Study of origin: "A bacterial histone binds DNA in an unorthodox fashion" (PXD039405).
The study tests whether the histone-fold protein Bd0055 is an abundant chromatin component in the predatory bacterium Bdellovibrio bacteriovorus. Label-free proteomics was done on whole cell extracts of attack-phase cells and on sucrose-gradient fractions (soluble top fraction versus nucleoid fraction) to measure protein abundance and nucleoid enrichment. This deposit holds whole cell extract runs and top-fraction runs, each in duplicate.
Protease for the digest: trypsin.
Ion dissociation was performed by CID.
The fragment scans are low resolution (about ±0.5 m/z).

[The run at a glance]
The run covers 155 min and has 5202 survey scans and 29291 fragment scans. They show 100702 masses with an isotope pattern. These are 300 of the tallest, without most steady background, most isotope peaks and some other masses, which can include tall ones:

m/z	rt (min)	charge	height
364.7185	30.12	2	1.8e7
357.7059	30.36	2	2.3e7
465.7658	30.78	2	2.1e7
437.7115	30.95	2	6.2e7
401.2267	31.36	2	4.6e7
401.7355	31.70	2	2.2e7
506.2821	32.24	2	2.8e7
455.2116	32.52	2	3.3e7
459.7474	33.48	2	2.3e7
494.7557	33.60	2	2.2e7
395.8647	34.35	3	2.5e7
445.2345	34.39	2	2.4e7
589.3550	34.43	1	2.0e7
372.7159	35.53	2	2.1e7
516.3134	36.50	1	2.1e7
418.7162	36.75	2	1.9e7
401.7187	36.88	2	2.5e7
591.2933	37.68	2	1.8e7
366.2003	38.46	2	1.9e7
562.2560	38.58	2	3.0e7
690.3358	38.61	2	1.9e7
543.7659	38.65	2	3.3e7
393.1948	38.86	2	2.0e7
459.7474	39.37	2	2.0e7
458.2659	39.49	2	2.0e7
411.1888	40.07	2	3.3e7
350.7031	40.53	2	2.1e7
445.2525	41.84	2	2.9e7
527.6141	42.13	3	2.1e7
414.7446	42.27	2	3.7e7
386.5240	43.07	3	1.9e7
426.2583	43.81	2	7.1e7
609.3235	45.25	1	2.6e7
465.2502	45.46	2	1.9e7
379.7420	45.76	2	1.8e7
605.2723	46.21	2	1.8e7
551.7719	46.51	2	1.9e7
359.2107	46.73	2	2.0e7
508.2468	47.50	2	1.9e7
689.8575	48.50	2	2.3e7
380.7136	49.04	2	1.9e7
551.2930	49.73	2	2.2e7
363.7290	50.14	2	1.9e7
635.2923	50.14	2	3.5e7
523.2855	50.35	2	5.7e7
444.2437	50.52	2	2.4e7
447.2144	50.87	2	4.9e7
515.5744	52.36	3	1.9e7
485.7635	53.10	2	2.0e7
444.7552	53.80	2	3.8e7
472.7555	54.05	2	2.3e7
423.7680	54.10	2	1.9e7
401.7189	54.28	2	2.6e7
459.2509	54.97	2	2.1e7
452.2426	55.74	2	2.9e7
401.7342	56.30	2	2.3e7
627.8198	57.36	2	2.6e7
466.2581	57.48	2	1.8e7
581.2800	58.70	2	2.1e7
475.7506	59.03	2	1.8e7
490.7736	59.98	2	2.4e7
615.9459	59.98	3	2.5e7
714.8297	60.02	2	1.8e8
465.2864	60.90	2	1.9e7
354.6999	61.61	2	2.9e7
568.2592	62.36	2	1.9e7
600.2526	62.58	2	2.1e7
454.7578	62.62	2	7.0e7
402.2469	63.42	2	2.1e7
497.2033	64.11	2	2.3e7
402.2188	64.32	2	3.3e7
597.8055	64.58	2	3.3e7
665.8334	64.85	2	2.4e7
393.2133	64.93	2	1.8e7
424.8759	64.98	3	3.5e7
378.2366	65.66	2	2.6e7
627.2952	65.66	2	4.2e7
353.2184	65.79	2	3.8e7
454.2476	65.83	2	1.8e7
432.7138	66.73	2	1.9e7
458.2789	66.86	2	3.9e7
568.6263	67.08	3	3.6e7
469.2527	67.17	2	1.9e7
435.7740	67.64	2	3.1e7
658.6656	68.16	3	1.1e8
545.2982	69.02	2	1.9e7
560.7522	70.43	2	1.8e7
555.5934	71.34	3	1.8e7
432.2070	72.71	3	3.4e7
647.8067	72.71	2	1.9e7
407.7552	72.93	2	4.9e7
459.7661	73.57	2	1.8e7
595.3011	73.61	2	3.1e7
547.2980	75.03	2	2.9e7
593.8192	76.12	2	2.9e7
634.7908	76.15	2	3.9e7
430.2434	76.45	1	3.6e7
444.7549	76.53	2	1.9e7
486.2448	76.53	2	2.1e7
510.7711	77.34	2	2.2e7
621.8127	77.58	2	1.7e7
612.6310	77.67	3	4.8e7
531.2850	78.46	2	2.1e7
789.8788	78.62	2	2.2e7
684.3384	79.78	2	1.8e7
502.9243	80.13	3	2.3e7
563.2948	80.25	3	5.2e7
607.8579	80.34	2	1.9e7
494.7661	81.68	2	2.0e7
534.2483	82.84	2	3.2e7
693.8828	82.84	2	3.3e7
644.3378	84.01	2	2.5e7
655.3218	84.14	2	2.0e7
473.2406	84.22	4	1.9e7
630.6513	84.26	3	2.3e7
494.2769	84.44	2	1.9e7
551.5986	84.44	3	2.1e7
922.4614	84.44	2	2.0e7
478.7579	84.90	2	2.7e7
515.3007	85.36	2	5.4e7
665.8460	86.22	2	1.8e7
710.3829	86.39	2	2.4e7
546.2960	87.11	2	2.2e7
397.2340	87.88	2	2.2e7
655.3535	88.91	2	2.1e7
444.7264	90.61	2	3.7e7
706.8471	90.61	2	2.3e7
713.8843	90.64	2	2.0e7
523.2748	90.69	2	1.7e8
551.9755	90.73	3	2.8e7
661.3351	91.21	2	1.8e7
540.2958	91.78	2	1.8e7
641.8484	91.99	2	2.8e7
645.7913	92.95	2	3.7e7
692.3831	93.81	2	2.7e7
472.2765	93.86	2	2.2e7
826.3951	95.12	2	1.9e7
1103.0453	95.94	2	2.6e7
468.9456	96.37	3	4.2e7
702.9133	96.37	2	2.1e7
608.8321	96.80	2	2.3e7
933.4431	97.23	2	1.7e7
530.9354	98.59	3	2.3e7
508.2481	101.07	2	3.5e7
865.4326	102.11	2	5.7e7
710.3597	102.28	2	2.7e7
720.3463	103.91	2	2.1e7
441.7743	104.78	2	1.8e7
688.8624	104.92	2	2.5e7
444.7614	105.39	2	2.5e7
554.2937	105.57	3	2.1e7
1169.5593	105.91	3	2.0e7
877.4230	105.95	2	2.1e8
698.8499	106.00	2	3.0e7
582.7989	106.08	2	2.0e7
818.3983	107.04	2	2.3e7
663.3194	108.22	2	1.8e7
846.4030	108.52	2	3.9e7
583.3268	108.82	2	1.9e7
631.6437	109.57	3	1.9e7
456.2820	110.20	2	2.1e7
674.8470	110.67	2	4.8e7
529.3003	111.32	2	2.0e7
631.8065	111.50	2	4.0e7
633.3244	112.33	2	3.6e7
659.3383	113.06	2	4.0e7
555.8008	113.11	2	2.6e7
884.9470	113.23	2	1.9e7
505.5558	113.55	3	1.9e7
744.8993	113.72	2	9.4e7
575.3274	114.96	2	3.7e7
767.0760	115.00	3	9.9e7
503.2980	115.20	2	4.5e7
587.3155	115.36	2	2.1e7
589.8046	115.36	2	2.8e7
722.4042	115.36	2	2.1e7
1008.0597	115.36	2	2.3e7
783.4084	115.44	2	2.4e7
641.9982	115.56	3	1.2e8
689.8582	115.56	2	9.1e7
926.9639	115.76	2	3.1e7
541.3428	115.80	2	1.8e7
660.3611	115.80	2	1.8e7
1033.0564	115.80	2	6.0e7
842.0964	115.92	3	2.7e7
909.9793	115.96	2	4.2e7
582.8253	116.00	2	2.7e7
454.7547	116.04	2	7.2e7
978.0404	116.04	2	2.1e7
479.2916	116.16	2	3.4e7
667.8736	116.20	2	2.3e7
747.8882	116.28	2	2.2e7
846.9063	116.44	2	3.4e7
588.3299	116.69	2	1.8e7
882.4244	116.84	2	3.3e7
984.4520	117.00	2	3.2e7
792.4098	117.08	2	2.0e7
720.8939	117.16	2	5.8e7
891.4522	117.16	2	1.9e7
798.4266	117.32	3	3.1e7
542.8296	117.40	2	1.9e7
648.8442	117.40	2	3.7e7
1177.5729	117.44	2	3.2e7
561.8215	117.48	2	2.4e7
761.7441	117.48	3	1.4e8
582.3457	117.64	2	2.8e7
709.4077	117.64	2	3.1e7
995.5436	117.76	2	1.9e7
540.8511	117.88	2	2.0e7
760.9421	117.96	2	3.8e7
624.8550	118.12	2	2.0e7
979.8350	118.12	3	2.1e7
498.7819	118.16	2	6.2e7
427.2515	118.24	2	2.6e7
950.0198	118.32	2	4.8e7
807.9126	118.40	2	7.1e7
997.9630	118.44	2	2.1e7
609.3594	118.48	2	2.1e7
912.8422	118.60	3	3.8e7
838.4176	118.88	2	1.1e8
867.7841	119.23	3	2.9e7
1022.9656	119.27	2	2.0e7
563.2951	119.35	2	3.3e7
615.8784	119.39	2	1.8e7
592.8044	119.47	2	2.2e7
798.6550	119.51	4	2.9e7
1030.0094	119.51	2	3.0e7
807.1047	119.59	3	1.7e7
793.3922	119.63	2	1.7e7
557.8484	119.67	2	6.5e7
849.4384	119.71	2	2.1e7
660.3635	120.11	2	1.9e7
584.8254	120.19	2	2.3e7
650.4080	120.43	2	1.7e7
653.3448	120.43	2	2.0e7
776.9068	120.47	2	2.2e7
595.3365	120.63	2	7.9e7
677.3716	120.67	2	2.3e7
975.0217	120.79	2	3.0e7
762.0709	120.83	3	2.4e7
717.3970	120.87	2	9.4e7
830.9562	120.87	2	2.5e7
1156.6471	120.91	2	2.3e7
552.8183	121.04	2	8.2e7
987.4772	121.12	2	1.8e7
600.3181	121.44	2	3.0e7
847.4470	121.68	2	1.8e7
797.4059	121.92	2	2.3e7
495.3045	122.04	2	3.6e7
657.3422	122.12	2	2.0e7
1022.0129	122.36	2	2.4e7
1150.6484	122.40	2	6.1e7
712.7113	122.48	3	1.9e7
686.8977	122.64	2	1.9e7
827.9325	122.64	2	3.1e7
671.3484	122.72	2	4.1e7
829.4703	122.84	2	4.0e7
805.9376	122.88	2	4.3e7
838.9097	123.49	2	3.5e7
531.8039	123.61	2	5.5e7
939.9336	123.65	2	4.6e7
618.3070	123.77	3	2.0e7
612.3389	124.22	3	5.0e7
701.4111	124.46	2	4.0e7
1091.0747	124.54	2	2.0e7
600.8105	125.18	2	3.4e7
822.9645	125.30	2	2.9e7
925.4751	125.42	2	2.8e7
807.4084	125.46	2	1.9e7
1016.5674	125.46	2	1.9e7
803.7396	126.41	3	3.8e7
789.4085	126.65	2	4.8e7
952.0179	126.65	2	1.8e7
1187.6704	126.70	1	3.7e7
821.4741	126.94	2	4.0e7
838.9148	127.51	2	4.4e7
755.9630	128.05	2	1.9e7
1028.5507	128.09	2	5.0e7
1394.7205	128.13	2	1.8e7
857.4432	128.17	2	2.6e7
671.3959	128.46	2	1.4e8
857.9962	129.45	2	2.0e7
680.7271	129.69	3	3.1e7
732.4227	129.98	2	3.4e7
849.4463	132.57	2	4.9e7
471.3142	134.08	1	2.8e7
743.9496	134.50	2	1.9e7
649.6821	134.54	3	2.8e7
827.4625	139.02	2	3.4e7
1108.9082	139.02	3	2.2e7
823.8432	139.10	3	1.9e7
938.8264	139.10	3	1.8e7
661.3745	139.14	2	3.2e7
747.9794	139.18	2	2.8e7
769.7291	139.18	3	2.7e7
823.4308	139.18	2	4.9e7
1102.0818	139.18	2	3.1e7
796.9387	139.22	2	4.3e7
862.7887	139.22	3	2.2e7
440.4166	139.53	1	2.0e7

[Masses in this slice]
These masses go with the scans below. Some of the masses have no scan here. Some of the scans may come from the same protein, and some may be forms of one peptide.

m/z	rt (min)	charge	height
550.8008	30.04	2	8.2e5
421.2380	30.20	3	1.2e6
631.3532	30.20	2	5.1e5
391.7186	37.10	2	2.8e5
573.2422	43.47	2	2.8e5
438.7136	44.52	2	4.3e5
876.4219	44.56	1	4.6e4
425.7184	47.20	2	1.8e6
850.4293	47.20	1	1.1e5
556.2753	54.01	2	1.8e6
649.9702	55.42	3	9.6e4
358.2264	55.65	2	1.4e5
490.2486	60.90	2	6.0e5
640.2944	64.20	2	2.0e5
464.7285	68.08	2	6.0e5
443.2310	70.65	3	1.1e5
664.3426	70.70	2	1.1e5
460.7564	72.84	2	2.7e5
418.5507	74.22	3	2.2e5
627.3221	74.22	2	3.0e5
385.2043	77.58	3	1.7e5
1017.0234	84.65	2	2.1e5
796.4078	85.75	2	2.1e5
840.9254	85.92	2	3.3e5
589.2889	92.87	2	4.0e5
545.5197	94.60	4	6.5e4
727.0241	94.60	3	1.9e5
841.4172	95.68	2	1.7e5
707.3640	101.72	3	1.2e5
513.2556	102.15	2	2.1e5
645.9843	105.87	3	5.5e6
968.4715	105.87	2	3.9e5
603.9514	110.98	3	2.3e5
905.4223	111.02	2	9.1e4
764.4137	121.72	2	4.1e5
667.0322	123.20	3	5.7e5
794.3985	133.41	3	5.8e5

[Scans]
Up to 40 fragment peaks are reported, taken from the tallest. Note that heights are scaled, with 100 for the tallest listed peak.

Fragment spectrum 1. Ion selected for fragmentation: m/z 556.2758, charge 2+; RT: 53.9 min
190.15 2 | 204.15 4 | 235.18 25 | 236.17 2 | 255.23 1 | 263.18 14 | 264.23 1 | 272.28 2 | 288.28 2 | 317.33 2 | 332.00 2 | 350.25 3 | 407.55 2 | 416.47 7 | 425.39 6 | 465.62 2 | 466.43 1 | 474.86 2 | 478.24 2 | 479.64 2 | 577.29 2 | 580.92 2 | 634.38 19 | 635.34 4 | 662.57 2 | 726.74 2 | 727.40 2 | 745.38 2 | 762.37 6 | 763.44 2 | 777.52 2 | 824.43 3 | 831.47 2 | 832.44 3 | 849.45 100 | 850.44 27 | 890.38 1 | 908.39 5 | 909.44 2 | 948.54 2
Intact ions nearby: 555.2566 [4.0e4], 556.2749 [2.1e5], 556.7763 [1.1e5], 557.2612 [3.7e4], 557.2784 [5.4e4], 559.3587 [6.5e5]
Candidate: YVSQGEMIGK
Certainty: 0.99
Alternative assignments: none close
From: Stress response protein (yhbH, Q6MR69)
Matched peaks: y2+ 204.15, y3+ 317.33, y6+ 634.38, y7+ 762.37, y8+ 849.45, y8++ 425.39, b2+ 263.18, b3+ 350.25, b8+ 908.39, y8-H2O+ 831.47, y8-NH3+ 832.44, a2+ 235.18, y6+ isotope 635.34, y7+ isotope 763.44, y8+ isotope 850.44, b8+ isotope 909.44

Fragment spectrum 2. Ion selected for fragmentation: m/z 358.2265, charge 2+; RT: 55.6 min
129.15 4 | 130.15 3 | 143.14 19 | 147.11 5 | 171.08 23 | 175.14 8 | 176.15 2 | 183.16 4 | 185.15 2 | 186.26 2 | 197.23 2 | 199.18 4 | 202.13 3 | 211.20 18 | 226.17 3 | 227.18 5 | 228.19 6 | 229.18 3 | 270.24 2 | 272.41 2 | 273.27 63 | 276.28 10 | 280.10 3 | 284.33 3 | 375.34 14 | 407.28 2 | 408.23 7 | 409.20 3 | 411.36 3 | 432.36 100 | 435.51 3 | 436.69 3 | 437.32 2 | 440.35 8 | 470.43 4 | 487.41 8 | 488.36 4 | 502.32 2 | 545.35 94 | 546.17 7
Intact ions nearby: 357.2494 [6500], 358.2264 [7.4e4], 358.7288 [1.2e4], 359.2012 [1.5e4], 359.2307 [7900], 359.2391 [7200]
Candidate: GIIGVTR
Certainty: 0.90
Alternative assignments: none close
From: GTP pyrophosphokinase (Bd1570, Q6MMQ6)
Matched peaks: y1+ 175.14, y2+ 276.28, y3+ 375.34, y4+ 432.36, y5+ 545.35, y5++ 273.27, b2+ 171.08, b3+ 284.33, b5+ 440.35, a2+ 143.14, y5+ isotope 546.17

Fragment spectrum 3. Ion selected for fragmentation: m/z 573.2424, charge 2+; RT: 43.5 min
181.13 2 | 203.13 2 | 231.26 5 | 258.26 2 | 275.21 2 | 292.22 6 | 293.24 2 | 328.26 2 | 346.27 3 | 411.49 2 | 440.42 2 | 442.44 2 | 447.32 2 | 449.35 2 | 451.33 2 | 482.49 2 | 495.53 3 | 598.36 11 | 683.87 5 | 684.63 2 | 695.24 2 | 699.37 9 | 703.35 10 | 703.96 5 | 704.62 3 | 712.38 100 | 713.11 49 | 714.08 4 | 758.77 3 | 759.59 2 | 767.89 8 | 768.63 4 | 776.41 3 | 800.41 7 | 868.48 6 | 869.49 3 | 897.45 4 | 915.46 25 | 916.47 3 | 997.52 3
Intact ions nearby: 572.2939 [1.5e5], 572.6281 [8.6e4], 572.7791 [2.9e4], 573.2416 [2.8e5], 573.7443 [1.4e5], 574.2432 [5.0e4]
Candidate: TEDTTFM(ox)ER
Certainty: 0.99
Alternative assignments: none close
From: GTP pyrophosphokinase (Bd1570, Q6MMQ6)
Matched peaks: y3+ 451.33, y4+ 598.36, y5+ 699.37, y6+ 800.41, y7+ 915.46, b2+ 231.26, b3+ 346.27, b4+ 447.32, b6+ 695.24, y7-H2O+ 897.45, b3-H2O+ 328.26, a2+ 203.13, y7+ isotope 916.47

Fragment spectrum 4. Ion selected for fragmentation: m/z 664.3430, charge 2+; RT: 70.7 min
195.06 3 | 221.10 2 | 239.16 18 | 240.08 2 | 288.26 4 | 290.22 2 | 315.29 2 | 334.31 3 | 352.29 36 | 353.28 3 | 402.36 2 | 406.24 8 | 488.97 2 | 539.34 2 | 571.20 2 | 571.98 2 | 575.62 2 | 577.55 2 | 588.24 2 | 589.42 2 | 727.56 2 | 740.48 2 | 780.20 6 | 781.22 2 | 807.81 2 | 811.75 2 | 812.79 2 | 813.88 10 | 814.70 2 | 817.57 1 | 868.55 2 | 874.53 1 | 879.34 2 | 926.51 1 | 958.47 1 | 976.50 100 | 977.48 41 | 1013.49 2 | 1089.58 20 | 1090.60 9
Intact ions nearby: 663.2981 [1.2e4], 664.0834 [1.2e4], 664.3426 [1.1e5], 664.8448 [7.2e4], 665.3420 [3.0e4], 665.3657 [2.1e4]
Candidate: THIPYQWSPAK
Certainty: 0.99
Alternative assignments: none close
From: Cis/trans isomerase (cti, Q6MMH8)
Matched peaks: y3+ 315.29, y4+ 402.36, y8+ 976.50, y9+ 1089.58, b2+ 239.16, b3+ 352.29, b6+ 740.48, b7+ 926.51, b8+ 1013.49, b2-H2O+ 221.10, b3-H2O+ 334.31, b3+ isotope 353.28, y8+ isotope 977.48, y9+ isotope 1090.60

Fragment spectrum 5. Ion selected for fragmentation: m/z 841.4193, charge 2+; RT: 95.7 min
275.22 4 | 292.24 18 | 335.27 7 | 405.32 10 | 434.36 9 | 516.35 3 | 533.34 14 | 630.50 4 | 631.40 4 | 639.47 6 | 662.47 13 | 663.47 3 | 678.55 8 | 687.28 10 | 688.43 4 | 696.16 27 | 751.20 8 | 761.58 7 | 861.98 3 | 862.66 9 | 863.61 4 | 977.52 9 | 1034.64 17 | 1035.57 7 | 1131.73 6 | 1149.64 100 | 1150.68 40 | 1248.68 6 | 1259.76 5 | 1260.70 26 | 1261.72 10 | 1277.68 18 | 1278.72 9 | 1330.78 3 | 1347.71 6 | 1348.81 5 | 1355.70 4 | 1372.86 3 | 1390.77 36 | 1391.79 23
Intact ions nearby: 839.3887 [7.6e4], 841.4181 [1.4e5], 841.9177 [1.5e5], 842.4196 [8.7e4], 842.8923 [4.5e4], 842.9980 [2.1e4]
Candidate: YQLQN(deam)GDTVEVVTSK
Certainty: 0.98
Alternative assignments: none close
From: GTP pyrophosphokinase (Bd1570, Q6MMQ6)
Matched peaks: y3+ 335.27, y4+ 434.36, y6+ 662.47, y7+ 761.58, y8+ 862.66, y9+ 977.52, y10+ 1034.64, y11+ 1149.64, y12+ 1277.68, y12++ 639.47, y13+ 1390.77, y13++ 696.16, b2+ 292.24, b3+ 405.32, b11+ 1248.68, b12+ 1347.71, y12-H2O+ 1259.76, y12-NH3+ 1260.70, y13-H2O+ 1372.86, b2-NH3+ 275.22, b5-NH3+ 631.40, b12-NH3+ 1330.78, b4+ or y5+ 533.34, b6-H2O+ or y13-H2O++ 687.28, y6+ isotope 663.47, y8+ isotope 863.61, y10+ isotope 1035.57, y11+ isotope 1150.68, y12-NH3+ isotope 1261.72, y12+ isotope 1278.72, b12+ isotope 1348.81, y13+ isotope 1391.79

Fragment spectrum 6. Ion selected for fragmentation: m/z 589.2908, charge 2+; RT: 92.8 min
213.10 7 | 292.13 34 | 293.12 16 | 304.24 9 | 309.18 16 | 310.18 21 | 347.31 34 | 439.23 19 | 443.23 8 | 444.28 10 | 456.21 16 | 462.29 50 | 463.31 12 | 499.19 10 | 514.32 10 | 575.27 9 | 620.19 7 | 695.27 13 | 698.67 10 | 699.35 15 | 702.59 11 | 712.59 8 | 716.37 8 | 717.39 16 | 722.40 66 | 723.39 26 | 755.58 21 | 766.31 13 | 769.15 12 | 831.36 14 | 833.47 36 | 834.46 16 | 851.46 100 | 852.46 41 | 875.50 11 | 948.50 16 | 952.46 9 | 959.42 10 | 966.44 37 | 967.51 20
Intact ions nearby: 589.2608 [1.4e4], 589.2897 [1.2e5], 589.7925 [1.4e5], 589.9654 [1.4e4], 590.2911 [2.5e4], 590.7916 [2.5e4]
Candidate: NPDEFLDTVK
Certainty: 0.99
Alternative assignments: none close
From: GTP pyrophosphokinase (Bd1570, Q6MMQ6)
Matched peaks: y3+ 347.31, y4+ 462.29, y5+ 575.27, y6+ 722.40, y7+ 851.46, y8+ 966.44, b4+ 456.21, b6+ 716.37, b7+ 831.36, y4-H2O+ 444.28, y8-H2O+ 948.50, b3-H2O+ 309.18, b3-NH3+ 310.18, b4-NH3+ 439.23, b6-NH3+ 699.35, y4+ isotope 463.31, y6+ isotope 723.39, y7+ isotope 852.46, y8+ isotope 967.51

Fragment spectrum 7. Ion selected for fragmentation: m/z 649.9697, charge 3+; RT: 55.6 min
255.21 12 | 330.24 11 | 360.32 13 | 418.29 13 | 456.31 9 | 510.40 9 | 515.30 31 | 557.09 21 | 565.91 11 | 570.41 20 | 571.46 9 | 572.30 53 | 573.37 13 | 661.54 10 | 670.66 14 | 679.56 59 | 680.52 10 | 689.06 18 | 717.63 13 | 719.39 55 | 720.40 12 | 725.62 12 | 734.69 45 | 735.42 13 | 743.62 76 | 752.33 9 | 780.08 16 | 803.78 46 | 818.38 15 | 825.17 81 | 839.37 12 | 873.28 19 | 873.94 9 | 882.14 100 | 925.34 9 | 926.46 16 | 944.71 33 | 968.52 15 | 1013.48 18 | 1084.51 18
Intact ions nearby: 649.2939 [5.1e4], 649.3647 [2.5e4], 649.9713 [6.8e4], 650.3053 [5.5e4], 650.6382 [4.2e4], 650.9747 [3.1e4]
Candidate: ANNYQSLHTTVM(ox)GPGGER
Certainty: 0.99
Alternative assignments: none close
From: GTP pyrophosphokinase (Bd1570, Q6MMQ6)
Matched peaks: y4+ 418.29, y5+ 515.30, y6+ 572.30, y7+ 719.39, y7++ 360.32, y8+ 818.38, y13++ 679.56, y14++ 743.62, y15++ 825.17, y16++ 882.14, b10++ 565.91, b12++ 689.06, b13++ 717.63, y11-H2O++ 570.41, y6+ isotope 573.37, y7+ isotope 720.40

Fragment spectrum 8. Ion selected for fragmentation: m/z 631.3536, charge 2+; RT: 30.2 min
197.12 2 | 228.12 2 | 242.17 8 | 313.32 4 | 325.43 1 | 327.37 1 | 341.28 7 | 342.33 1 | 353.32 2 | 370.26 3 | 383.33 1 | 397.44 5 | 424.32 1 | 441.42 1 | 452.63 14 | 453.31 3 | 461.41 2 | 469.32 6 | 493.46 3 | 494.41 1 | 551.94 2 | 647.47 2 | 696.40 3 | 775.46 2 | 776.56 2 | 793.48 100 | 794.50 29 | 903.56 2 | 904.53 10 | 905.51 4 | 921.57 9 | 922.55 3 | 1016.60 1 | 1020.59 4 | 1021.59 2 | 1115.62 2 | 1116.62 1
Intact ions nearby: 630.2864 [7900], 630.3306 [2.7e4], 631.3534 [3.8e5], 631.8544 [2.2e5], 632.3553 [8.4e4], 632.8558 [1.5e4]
Candidate: AAVVQPGQQHVK
Certainty: 0.99
Alternative assignments: none close
From: L-glutamate gamma-semialdehyde dehydrogenase (putA, Q6MNK1)
Matched peaks: y3+ 383.33, y6+ 696.40, y7+ 793.48, y7++ 397.44, y8+ 921.57, y8++ 461.41, y9+ 1020.59, b3+ 242.17, b4+ 341.28, b5+ 469.32, b10+ 1016.60, b11+ 1115.62, y4-H2O+ 493.46, y7-H2O+ 775.46, y8-NH3+ 904.53, a4+ 313.32, y4-H2O+ isotope 494.41, y7+ isotope 794.50, y8-NH3+ isotope 905.51, y8+ isotope 922.55, y9+ isotope 1021.59, b11+ isotope 1116.62

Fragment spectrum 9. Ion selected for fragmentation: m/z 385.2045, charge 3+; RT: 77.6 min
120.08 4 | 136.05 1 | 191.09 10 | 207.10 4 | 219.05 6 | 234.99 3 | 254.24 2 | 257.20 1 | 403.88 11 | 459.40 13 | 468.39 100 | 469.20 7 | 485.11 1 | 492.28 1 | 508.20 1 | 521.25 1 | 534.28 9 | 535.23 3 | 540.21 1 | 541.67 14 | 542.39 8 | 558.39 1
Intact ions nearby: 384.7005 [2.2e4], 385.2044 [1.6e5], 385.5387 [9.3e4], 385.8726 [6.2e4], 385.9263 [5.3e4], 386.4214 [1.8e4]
Candidate: AFEFDQLRK
Certainty: 0.90
Alternative assignments: none close
From: GTP pyrophosphokinase (Bd1570, Q6MMQ6)
Matched peaks: y6++ 403.88, y7++ 468.39, y8++ 541.67, b2+ 219.05, y7-H2O++ 459.40, a2+ 191.09, imm(F) 120.08

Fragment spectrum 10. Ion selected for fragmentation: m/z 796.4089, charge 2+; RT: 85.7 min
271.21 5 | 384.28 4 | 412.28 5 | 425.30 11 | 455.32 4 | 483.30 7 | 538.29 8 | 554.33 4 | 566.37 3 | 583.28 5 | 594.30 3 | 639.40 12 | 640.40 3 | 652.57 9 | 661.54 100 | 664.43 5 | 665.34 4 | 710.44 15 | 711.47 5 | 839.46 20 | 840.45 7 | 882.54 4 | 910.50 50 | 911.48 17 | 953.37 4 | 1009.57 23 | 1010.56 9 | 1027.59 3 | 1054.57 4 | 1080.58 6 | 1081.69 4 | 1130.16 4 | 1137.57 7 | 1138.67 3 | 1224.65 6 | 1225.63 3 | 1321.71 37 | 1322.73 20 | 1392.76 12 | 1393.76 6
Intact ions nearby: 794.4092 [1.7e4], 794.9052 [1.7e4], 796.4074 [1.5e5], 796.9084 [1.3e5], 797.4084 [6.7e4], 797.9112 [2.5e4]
Candidate: AQAPSGAVAEATLYSR
Certainty: 0.99
Alternative assignments: none close
From: Cis/trans isomerase (cti, Q6MMH8)
Matched peaks: y3+ 425.30, y4+ 538.29, y5+ 639.40, y6+ 710.44, y7+ 839.46, y8+ 910.50, y9+ 1009.57, y10+ 1080.58, y11+ 1137.57, y12+ 1224.65, y13+ 1321.71, y13++ 661.54, y14+ 1392.76, b3+ 271.21, b5+ 455.32, b7+ 583.28, b10+ 882.54, b11+ 953.37, b12+ 1054.57, y13-H2O++ 652.57, b7-NH3+ 566.37, b8-H2O+ 664.43, y5+ isotope 640.40, y6+ isotope 711.47, y7+ isotope 840.45, y8+ isotope 911.48, y9+ isotope 1010.56, y10+ isotope 1081.69, y11+ isotope 1138.67, y12+ isotope 1225.63, y13+ isotope 1322.73, y14+ isotope 1393.76

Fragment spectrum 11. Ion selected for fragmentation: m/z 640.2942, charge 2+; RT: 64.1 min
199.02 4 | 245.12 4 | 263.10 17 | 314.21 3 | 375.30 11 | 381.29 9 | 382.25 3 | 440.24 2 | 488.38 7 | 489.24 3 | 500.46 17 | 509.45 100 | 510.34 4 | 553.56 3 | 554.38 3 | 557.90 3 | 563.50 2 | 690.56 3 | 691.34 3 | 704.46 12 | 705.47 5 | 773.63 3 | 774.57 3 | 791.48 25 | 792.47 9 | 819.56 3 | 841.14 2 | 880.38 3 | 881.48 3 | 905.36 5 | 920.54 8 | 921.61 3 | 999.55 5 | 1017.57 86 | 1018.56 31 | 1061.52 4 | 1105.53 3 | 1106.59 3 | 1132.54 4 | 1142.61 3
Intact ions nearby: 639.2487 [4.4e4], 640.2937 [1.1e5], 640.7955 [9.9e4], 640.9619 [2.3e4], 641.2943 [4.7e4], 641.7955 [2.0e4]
Candidate: M(ox)DPESDTLTVR
Certainty: 0.99
Alternative assignments: none close
From: Cis/trans isomerase (cti, Q6MMH8)
Matched peaks: y3+ 375.30, y4+ 488.38, y6+ 704.46, y7+ 791.48, y8+ 920.54, y9+ 1017.57, y9++ 509.45, y10+ 1132.54, b2+ 263.10, b4+ 489.24, b6+ 691.34, b8+ 905.36, b10+ 1105.53, y9-H2O+ 999.55, y9-H2O++ 500.46, b2-H2O+ 245.12, y6+ isotope 705.47, y7+ isotope 792.47, y8+ isotope 921.61, y9+ isotope 1018.56

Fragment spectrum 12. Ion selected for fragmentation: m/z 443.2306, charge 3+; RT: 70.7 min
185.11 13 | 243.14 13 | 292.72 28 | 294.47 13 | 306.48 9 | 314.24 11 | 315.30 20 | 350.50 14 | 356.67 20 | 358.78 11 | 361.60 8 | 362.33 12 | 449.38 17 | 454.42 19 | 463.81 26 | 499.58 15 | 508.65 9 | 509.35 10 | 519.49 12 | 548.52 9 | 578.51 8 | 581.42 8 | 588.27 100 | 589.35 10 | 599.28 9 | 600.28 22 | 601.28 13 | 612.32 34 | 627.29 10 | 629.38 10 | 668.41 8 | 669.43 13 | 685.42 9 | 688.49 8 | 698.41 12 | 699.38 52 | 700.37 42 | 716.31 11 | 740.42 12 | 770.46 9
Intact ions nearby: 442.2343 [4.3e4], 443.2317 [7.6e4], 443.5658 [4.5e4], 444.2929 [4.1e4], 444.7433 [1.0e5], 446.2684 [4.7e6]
Candidate: THIPYQWSPAK
Certainty: 0.95
Alternative assignments: none close
From: Cis/trans isomerase (cti, Q6MMH8)
Matched peaks: y3+ 315.30, y5+ 588.27, y6+ 716.31, y6++ 358.78, b4+ 449.38, b5+ 612.32, b6+ 740.42, b7++ 463.81, y6-NH3+ 699.38, b6-H2O++ 361.60, y5+ isotope 589.35

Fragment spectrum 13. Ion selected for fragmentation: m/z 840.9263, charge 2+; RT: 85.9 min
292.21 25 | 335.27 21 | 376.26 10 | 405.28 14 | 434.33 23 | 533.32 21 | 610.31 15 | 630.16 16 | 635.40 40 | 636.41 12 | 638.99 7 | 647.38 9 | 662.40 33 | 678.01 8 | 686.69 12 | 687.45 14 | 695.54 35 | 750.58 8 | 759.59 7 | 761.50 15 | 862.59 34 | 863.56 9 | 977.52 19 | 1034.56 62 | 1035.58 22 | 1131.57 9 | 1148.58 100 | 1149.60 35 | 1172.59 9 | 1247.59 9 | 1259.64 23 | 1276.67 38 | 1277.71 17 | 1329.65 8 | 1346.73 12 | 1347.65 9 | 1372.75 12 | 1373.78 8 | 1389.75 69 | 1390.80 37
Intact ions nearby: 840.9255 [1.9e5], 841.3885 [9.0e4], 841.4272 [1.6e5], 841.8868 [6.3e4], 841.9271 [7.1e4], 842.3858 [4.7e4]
Compared with scan 5, this peptide measures about 0.99 Da lighter. Recurring here: that scan's y3+, y4+, y6+, y7+, y8+, y9+, y10+ and y12++.
Candidate: YQLQNGDTVEVVTSK
Certainty: 0.99
Alternative assignments: none close
From: GTP pyrophosphokinase (Bd1570, Q6MMQ6)
Matched peaks: y3+ 335.27, y4+ 434.33, y6+ 662.40, y7+ 761.50, y8+ 862.59, y9+ 977.52, y10+ 1034.56, y11+ 1148.58, y12+ 1276.67, y12++ 638.99, y13+ 1389.75, y13++ 695.54, y14++ 759.59, b2+ 292.21, b3+ 405.28, b5+ 647.38, b11+ 1247.59, b12+ 1346.73, y12-NH3+ 1259.64, y13-NH3+ 1372.75, y14-H2O++ 750.58, b6-NH3+ 687.45, b12-NH3+ 1329.65, b4+ or y5+ 533.32, b10-NH3+ or y11-NH3+ 1131.57, y8+ isotope 863.56, y10+ isotope 1035.58, y11+ isotope 1149.60, y12+ isotope 1277.71, b12+ isotope 1347.65, y13-NH3+ isotope 1373.78, y13+ isotope 1390.80

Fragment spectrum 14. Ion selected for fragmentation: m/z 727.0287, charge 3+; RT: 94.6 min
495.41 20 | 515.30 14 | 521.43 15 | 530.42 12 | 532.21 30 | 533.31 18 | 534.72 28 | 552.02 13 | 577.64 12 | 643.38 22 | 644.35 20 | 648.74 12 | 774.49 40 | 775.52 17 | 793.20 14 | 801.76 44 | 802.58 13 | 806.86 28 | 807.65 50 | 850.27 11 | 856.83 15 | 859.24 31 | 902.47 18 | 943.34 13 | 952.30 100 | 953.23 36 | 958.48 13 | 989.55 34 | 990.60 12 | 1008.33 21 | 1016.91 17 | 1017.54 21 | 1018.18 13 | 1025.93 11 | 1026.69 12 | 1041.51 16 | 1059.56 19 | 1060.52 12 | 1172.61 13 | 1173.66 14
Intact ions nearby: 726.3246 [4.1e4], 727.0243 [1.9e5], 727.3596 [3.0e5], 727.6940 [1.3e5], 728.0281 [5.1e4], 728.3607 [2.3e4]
Candidate: EFGEDERLTLSQIENRDK
Certainty: 0.99
Alternative assignments: none close
From: Stress response protein (yhbH, Q6MR69)
Matched peaks: y4+ 532.21, y6+ 774.49, y7+ 902.47, y8+ 989.55, y8++ 495.41, y9++ 552.02, y13++ 801.76, y14++ 859.24, y16++ 952.30, y17++ 1025.93, y4-NH3+ 515.30, y5-H2O+ 643.38, b8-H2O+ 958.48, b9-H2O++ 530.42, b10-H2O+ 1172.61, y6+ isotope 775.52, y8+ isotope 990.60

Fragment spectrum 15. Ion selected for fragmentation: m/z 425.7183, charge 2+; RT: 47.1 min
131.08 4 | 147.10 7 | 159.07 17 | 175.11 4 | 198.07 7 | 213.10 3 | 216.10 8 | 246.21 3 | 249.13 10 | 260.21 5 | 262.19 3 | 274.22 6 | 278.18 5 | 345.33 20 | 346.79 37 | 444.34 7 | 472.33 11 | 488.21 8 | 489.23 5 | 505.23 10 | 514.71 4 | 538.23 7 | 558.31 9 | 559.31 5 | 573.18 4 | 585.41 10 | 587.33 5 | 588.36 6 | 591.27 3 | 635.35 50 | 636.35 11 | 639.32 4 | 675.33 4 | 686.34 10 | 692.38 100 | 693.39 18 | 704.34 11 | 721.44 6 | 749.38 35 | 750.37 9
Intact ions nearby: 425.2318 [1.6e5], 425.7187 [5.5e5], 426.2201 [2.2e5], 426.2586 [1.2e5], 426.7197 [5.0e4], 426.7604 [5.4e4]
Candidate: TGGPDYLK
Certainty: 0.99
Alternative assignments: none close
From: L-glutamate gamma-semialdehyde dehydrogenase (putA, Q6MNK1)
Matched peaks: y1+ 147.10, y2+ 260.21, y4+ 538.23, y5+ 635.35, y6+ 692.38, y6++ 346.79, y7+ 749.38, b2+ 159.07, b3+ 216.10, b6+ 591.27, b7+ 704.34, y6-NH3+ 675.33, b3-H2O+ 198.07, b6-H2O+ 573.18, b7-H2O+ 686.34, a2+ 131.08, y5+ isotope 636.35, y6+ isotope 693.39, y7+ isotope 750.37

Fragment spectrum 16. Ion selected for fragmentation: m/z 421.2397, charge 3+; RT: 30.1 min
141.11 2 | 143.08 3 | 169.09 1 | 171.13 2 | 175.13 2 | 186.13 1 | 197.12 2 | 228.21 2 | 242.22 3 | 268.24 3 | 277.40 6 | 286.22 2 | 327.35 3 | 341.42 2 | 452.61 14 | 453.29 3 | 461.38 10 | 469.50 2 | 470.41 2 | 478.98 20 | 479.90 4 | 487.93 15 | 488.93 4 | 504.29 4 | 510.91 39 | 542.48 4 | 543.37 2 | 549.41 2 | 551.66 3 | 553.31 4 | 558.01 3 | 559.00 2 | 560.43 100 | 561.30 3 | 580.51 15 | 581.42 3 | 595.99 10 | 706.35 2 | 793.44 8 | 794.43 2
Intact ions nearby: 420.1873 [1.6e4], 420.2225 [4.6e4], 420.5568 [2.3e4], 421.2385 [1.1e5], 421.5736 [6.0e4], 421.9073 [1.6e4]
The same neutral mass as scan 8, in a different charge state and at about the same time. The peaks in common include scan 8's b3+, b4+, y7+ and y8++.
Candidate: AAVVQPGQQHVK
Certainty: 0.99
Alternative assignments: none close
From: L-glutamate gamma-semialdehyde dehydrogenase (putA, Q6MNK1)
Matched peaks: y7+ 793.44, y8++ 461.38, y9++ 510.91, y10++ 560.43, y11++ 595.99, b2+ 143.08, b3+ 242.22, b4+ 341.42, y7+ isotope 794.43

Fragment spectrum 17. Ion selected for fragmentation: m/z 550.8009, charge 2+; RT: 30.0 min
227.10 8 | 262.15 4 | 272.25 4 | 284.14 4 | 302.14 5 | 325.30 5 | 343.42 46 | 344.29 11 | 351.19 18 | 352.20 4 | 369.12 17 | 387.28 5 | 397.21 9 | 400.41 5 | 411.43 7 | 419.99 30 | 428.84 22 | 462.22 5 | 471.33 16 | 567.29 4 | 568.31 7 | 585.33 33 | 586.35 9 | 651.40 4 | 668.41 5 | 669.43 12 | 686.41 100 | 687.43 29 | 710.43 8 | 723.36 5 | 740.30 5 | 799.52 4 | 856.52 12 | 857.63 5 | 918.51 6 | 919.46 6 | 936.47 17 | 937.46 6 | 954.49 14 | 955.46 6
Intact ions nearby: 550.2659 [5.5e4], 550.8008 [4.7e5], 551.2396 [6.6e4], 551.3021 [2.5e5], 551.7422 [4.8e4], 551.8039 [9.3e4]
Candidate: EDGLTNKPVK
Certainty: 0.99
Alternative assignments: none close
From: GTP pyrophosphokinase (Bd1570, Q6MMQ6)
Matched peaks: y4+ 471.33, y5+ 585.33, y6+ 686.41, y7+ 799.52, y7++ 400.41, y8+ 856.52, y8++ 428.84, b3+ 302.14, b9+ 954.49, y3-H2O+ 325.30, y5-NH3+ 568.31, y6-H2O+ 668.41, y6-NH3+ 669.43, y8-H2O++ 419.99, b2-H2O+ 227.10, b3-H2O+ 284.14, b4-H2O+ 397.21, b7-H2O+ 740.30, b9-H2O+ 936.47, a4+ 387.28, y3+ or y6++ 343.42, y5+ isotope 586.35, y6+ isotope 687.43, y8+ isotope 857.63, b9+ isotope 955.46

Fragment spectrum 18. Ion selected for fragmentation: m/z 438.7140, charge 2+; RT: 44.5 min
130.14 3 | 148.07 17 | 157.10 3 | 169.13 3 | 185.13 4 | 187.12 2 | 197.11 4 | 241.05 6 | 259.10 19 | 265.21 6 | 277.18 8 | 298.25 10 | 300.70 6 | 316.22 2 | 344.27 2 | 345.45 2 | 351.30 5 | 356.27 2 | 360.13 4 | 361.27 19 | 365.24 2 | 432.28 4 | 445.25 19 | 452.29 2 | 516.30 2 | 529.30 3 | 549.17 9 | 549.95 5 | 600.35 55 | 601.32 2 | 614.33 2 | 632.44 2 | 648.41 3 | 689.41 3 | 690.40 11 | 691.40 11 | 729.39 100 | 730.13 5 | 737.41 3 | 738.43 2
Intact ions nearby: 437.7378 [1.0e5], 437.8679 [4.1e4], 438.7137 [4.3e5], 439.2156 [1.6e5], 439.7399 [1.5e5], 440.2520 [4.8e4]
Candidate: RGFAPAEE
Certainty: 0.99
Alternative assignments: none close
From: L-glutamate gamma-semialdehyde dehydrogenase (putA, Q6MNK1)
Matched peaks: y1+ 148.07, y2+ 277.18, y4+ 445.25, y5+ 516.30, b3+ 361.27, b4+ 432.28, b5+ 529.30, b6+ 600.35, b7+ 729.39, y1-H2O+ 130.14, y2-H2O+ 259.10, b2-NH3+ 197.11, b6+ isotope 601.32

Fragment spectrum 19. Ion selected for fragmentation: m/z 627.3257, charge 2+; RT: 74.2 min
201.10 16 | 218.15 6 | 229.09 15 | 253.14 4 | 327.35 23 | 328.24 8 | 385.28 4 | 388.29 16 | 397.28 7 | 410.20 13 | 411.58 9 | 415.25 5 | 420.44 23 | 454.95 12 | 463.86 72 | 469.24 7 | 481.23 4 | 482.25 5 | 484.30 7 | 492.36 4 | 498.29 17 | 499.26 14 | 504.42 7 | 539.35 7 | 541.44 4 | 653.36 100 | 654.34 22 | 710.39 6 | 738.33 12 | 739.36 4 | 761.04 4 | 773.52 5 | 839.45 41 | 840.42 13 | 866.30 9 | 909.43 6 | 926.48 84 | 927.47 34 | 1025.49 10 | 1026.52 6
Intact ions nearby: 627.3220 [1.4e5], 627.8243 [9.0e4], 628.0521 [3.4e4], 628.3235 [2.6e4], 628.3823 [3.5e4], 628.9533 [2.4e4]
Candidate: DLVSWHQNVR
Certainty: 0.99
Alternative assignments: none close
From: GTP pyrophosphokinase (Bd1570, Q6MMQ6)
Matched peaks: y3+ 388.29, y5+ 653.36, y5++ 327.35, y6+ 839.45, y6++ 420.44, y7+ 926.48, y7++ 463.86, y8+ 1025.49, b2+ 229.09, b3+ 328.24, b4+ 415.25, b6+ 738.33, b7+ 866.30, y4-H2O+ 498.29, y7-NH3+ 909.43, y7-H2O++ 454.95, y8-H2O++ 504.42, b4-H2O+ 397.28, a2+ 201.10, a6+ 710.39, y5+ isotope 654.34, b6+ isotope 739.36, y6+ isotope 840.42, y7+ isotope 927.47, y8+ isotope 1026.52

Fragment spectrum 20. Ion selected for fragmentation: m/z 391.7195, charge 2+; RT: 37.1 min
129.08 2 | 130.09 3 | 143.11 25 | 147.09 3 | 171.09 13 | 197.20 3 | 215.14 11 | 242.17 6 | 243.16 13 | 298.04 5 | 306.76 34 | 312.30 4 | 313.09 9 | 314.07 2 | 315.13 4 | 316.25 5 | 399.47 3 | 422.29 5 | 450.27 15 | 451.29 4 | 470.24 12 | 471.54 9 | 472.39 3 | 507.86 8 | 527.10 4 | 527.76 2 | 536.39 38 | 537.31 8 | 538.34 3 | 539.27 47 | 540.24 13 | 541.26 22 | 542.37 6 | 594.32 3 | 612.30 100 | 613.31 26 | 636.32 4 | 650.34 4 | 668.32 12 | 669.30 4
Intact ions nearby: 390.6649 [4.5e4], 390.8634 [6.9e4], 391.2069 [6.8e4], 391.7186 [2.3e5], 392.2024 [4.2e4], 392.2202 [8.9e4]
Candidate: GIAAHWK
Certainty: 0.99
Alternative assignments: none close
From: GTP pyrophosphokinase (Bd1570, Q6MMQ6)
Matched peaks: y1+ 147.09, y3+ 470.24, y4+ 541.26, y5+ 612.30, y5++ 306.76, b2+ 171.09, b3+ 242.17, b4+ 313.09, b5+ 450.27, b6+ 636.32, y1-H2O+ 129.08, y1-NH3+ 130.09, y2-H2O+ 315.13, y5-H2O+ 594.32, a2+ 143.11, a5+ 422.29, b5+ isotope 451.29, y4+ isotope 542.37, y5+ isotope 613.31

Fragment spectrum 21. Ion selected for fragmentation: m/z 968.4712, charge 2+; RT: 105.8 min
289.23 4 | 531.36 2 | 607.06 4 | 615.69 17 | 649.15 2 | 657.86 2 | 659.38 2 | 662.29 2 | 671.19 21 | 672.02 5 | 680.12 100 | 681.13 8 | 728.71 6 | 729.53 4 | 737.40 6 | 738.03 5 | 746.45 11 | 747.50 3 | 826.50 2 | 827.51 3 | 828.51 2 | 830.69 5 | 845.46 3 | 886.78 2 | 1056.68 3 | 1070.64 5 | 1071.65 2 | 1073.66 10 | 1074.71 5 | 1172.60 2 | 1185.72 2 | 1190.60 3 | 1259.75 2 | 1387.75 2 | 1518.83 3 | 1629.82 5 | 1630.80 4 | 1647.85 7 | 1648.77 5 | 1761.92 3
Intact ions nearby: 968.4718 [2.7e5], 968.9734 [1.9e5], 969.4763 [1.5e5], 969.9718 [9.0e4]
Relative to scan 14, the neutral mass is about 243.14 Da lighter. Shifted by that mass, divided by the ion's charge: that scan's y4+ to 289.23 (y2+ here), y6+ to 531.36 (y4+ here), y7+ to 659.38 (y5+ here), y8+ to 746.45 (y6+ here), y13++ to 680.12 (y11++ here).
Candidate: EFGEDERLTLSQIENR
Certainty: 0.99
Alternative assignments: none close
From: Stress response protein (yhbH, Q6MR69)
Matched peaks: y2+ 289.23, y4+ 531.36, y5+ 659.38, y6+ 746.45, y9+ 1073.66, y10++ 615.69, y11++ 680.12, y12++ 737.40, y14++ 830.69, b10+ 1190.60, b13+ 1518.83, b14+ 1647.85, b15+ 1761.92, y9-NH3+ 1056.68, y11-H2O++ 671.19, b7-H2O+ 845.46, b10-H2O+ 1172.60, b11-H2O+ 1259.75, b12-H2O+ 1387.75, b14-H2O+ 1629.82, y6+ isotope 747.50, y9+ isotope 1074.71, b14+ isotope 1648.77

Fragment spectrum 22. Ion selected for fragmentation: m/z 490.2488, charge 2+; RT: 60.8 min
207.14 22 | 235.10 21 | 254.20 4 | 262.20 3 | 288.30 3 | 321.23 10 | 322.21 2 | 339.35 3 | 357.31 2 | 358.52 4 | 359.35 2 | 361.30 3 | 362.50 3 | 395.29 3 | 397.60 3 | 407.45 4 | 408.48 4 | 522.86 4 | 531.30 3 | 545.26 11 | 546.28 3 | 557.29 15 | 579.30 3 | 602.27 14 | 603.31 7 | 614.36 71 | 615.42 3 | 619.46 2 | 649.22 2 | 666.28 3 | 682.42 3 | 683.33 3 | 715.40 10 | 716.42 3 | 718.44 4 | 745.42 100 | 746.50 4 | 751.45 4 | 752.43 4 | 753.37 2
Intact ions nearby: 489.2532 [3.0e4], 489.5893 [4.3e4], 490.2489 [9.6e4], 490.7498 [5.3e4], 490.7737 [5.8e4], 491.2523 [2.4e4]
Candidate: AYMGPVVDK
Certainty: 0.99
Alternative assignments: none close
From: L-glutamate gamma-semialdehyde dehydrogenase (putA, Q6MNK1)
Matched peaks: y2+ 262.20, y3+ 361.30, y5+ 557.29, y6+ 614.36, y7+ 745.42, b2+ 235.10, b7+ 718.44, b6-NH3+ 602.27, a2+ 207.14, b6-NH3+ isotope 603.31, y6+ isotope 615.42, y7+ isotope 746.50

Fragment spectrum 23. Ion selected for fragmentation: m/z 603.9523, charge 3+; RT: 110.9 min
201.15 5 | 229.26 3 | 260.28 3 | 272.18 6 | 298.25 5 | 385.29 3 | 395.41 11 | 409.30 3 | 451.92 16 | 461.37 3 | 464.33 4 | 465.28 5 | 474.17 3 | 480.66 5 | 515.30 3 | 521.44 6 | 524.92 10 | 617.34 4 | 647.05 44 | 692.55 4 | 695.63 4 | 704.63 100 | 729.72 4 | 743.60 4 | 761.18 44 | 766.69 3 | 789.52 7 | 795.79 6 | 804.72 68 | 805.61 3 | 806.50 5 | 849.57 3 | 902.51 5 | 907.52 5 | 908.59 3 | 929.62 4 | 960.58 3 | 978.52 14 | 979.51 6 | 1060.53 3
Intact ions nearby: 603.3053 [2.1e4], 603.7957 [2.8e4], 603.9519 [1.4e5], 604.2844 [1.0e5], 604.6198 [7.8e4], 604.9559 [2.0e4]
Candidate: DSSLDYQVLGDAHFSR
Certainty: 0.99
Alternative assignments: none close
From: Purine nucleoside phosphorylase (Bd3792, Q6MGX7)
Matched peaks: y3+ 409.30, y5+ 617.34, y7+ 789.52, y7++ 395.41, y8+ 902.51, y8++ 451.92, y11++ 647.05, y12++ 704.63, y13++ 761.18, y14++ 804.72, b3-H2O+ 272.18, b4-H2O+ 385.29, b10-H2O+ 1060.53

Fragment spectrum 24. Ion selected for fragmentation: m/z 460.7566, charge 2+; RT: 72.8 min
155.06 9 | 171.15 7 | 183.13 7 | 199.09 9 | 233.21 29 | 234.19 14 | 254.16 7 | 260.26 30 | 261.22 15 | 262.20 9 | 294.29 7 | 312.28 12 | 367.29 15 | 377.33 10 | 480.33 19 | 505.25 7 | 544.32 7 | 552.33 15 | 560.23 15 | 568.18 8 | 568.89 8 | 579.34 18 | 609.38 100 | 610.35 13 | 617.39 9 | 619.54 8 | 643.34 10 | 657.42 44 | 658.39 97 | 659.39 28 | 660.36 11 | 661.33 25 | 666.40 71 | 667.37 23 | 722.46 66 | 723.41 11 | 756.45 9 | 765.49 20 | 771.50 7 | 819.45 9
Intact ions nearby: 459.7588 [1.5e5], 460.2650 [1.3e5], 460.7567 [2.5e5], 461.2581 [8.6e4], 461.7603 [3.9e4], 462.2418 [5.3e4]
Candidate: TPLGYELK
Certainty: 0.99
Alternative assignments: none close
From: Purine nucleoside phosphorylase (Bd3792, Q6MGX7)
Matched peaks: y2+ 260.26, y4+ 552.33, y5+ 609.38, y6+ 722.46, y7+ 819.45, b2+ 199.09, b3+ 312.28, b6+ 661.33, b3-H2O+ 294.29, b6-H2O+ 643.34, b7-H2O+ 756.45, a2+ 171.15, y5+ isotope 610.35, y6+ isotope 723.41

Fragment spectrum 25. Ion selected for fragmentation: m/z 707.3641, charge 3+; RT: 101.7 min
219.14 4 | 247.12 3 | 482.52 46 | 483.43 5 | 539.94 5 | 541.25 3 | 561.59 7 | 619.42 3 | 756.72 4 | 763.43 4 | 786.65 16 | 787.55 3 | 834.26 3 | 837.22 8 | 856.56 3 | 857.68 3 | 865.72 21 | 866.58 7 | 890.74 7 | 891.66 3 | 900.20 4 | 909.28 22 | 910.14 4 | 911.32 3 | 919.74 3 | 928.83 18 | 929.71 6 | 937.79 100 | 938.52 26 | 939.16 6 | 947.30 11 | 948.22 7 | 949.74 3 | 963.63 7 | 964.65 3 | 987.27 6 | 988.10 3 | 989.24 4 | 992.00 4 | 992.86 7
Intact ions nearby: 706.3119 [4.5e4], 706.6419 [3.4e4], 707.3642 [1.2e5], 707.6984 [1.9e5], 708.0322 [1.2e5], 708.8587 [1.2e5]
Candidate: M(ox)VGSGTYNSEDPLVLPIRR
Certainty: 0.99
Alternative assignments: none close
From: Stress response protein (yhbH, Q6MR69)
Matched peaks: y4+ 541.25, y8+ 963.63, y8++ 482.52, y9++ 539.94, y13++ 786.65, y14++ 837.22, y15++ 865.72, y16++ 909.28, y17++ 937.79, y18++ 987.27, b2+ 247.12, a2+ 219.14, y17-H2O++ or y17-NH3++ 928.83, y8+ isotope 964.65

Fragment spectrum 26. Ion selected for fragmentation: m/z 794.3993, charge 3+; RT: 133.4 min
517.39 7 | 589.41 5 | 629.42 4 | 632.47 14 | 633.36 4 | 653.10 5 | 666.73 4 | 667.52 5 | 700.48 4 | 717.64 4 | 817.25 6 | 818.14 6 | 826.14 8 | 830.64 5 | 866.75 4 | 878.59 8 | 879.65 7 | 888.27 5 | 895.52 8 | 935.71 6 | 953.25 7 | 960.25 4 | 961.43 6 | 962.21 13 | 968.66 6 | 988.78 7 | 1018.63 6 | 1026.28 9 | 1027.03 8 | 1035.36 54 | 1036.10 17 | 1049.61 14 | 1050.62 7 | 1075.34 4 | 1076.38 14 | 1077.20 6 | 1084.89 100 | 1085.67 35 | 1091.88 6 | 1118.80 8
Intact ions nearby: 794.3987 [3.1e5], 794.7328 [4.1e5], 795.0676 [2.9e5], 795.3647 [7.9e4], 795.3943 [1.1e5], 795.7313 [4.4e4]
Candidate: no confident match

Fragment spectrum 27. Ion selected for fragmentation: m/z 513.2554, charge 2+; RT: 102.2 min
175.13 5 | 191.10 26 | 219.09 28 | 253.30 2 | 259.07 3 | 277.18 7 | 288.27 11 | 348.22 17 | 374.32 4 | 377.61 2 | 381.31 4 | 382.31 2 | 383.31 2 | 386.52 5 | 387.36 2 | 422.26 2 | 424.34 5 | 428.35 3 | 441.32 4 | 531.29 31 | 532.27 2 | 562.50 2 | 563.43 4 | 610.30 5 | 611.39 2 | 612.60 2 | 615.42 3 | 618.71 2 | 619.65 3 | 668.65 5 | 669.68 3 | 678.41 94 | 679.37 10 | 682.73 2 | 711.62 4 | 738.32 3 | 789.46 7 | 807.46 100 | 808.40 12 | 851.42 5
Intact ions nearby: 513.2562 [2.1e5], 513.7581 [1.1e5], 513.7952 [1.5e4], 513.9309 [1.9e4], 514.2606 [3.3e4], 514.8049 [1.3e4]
Candidate: AFEFDQLR
Certainty: 0.99
Alternative assignments: none close
From: GTP pyrophosphokinase (Bd1570, Q6MMQ6)
Matched peaks: y1+ 175.13, y2+ 288.27, y4+ 531.29, y5+ 678.41, y6+ 807.46, b2+ 219.09, b3+ 348.22, b5+ 610.30, b6+ 738.32, b7+ 851.42, y6-H2O+ 789.46, a2+ 191.10, y4+ isotope 532.27, b5+ isotope 611.39, y5+ isotope 679.37, y6+ isotope 808.40

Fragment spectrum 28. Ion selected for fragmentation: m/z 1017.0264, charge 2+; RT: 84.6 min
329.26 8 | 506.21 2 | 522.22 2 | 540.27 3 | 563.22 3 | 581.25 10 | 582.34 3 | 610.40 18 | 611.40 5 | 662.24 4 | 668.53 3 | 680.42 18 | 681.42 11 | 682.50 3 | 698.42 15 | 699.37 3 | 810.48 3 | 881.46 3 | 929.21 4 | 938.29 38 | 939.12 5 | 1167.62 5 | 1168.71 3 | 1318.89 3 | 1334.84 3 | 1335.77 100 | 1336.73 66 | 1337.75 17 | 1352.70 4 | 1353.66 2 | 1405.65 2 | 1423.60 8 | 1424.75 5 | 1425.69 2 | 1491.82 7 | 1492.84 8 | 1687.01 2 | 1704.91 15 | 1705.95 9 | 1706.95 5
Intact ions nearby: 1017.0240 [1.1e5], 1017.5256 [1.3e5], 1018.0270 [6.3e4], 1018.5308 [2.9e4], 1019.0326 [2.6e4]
Candidate: SAPAGSAGVPAGTQAEAPALPGR
Certainty: 0.90
Alternative assignments: none close
From: Cis/trans isomerase (cti, Q6MMH8)
Matched peaks: y3+ 329.26, y6+ 610.40, y7+ 681.42, y8+ 810.48, y9+ 881.46, y12+ 1167.62, y14+ 1335.77, y14++ 668.53, y16+ 1491.82, y21++ 938.29, b9+ 698.42, b16+ 1352.70, b17+ 1423.60, b20+ 1704.91, y21-H2O++ 929.21, b8-H2O+ 581.25, b9-H2O+ 680.42, b17-H2O+ 1405.65, b20-H2O+ 1687.01, a18+ 1492.84, y6+ isotope 611.40, y7+ isotope 682.50, b9+ isotope 699.37, y12+ isotope 1168.71, y14+ isotope 1336.73, b16+ isotope 1353.66, b17+ isotope 1424.75, b20+ isotope 1705.95

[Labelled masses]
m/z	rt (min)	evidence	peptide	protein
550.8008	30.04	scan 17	EDGLTNKPVK	GTP pyrophosphokinase (Q6MMQ6)
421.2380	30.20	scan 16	AAVVQPGQQHVK	putA
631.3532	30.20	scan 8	AAVVQPGQQHVK	putA
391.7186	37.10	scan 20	GIAAHWK	GTP pyrophosphokinase (Q6MMQ6)
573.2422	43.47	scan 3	TEDTTFM(ox)ER	GTP pyrophosphokinase (Q6MMQ6)
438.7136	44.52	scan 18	RGFAPAEE	putA
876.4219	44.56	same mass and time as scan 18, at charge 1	RGFAPAEE	putA
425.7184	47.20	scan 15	TGGPDYLK	putA
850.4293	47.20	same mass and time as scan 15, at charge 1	TGGPDYLK	putA
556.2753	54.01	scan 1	YVSQGEMIGK	yhbH
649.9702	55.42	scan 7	ANNYQSLHTTVM(ox)GPGGER	GTP pyrophosphokinase (Q6MMQ6)
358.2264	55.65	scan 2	GIIGVTR	GTP pyrophosphokinase (Q6MMQ6)
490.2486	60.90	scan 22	AYMGPVVDK	putA
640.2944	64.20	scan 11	M(ox)DPESDTLTVR	cti
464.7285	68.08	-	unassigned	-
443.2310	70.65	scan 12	THIPYQWSPAK	cti
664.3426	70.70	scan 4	THIPYQWSPAK	cti
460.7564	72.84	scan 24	TPLGYELK	Purine nucleoside phosphorylase (Q6MGX7)
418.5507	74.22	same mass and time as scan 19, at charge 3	DLVSWHQNVR	GTP pyrophosphokinase (Q6MMQ6)
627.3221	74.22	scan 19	DLVSWHQNVR	GTP pyrophosphokinase (Q6MMQ6)
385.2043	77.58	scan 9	AFEFDQLRK	GTP pyrophosphokinase (Q6MMQ6)
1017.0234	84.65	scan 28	SAPAGSAGVPAGTQAEAPALPGR	cti
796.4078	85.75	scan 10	AQAPSGAVAEATLYSR	cti
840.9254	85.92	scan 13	YQLQNGDTVEVVTSK	GTP pyrophosphokinase (Q6MMQ6)
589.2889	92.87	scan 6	NPDEFLDTVK	GTP pyrophosphokinase (Q6MMQ6)
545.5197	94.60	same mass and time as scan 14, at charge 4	EFGEDERLTLSQIENRDK	yhbH
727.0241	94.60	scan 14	EFGEDERLTLSQIENRDK	yhbH
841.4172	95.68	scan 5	YQLQN(deam)GDTVEVVTSK	GTP pyrophosphokinase (Q6MMQ6)
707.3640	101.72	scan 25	M(ox)VGSGTYNSEDPLVLPIRR	yhbH
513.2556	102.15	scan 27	AFEFDQLR	GTP pyrophosphokinase (Q6MMQ6)
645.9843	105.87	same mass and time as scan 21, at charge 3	EFGEDERLTLSQIENR	yhbH
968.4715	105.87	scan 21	EFGEDERLTLSQIENR	yhbH
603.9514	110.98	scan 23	DSSLDYQVLGDAHFSR	Purine nucleoside phosphorylase (Q6MGX7)
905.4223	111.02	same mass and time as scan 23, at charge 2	DSSLDYQVLGDAHFSR	Purine nucleoside phosphorylase (Q6MGX7)
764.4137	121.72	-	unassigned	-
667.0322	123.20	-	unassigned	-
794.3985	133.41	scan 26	unassigned	-

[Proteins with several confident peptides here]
- Scans 1, 14, 21 and 25: 4 peptides of Stress response protein (yhbH, Q6MR69). These scans cover residues 25-34, 155-173 and 335-352 of its 365 residues.
- Scans 2, 3, 5, 6, 7, 9, 13, 17, 19, 20 and 27: 10 peptides of GTP pyrophosphokinase (Bd1570, Q6MMQ6). These scans cover residues 7-16, 314-331, 348-354, 375-394, 449-463, 569-577, 637-645 and 729-735 of its 738 residues.
- Scans 4, 10, 11, 12 and 28: 4 peptides of Cis/trans isomerase (cti, Q6MMH8). These scans cover residues 19-57, 313-323 and 708-718 of its 799 residues.
- Scans 8, 15, 16, 18 and 22: 4 peptides of L-glutamate gamma-semialdehyde dehydrogenase (putA, Q6MNK1). These scans cover residues 728-739, 815-823, 953-960 and 975-982 of its 982 residues.
- Scans 23 and 24: 2 peptides of Purine nucleoside phosphorylase (Bd3792, Q6MGX7). These scans cover residues 6-13 and 56-71 of its 232 residues.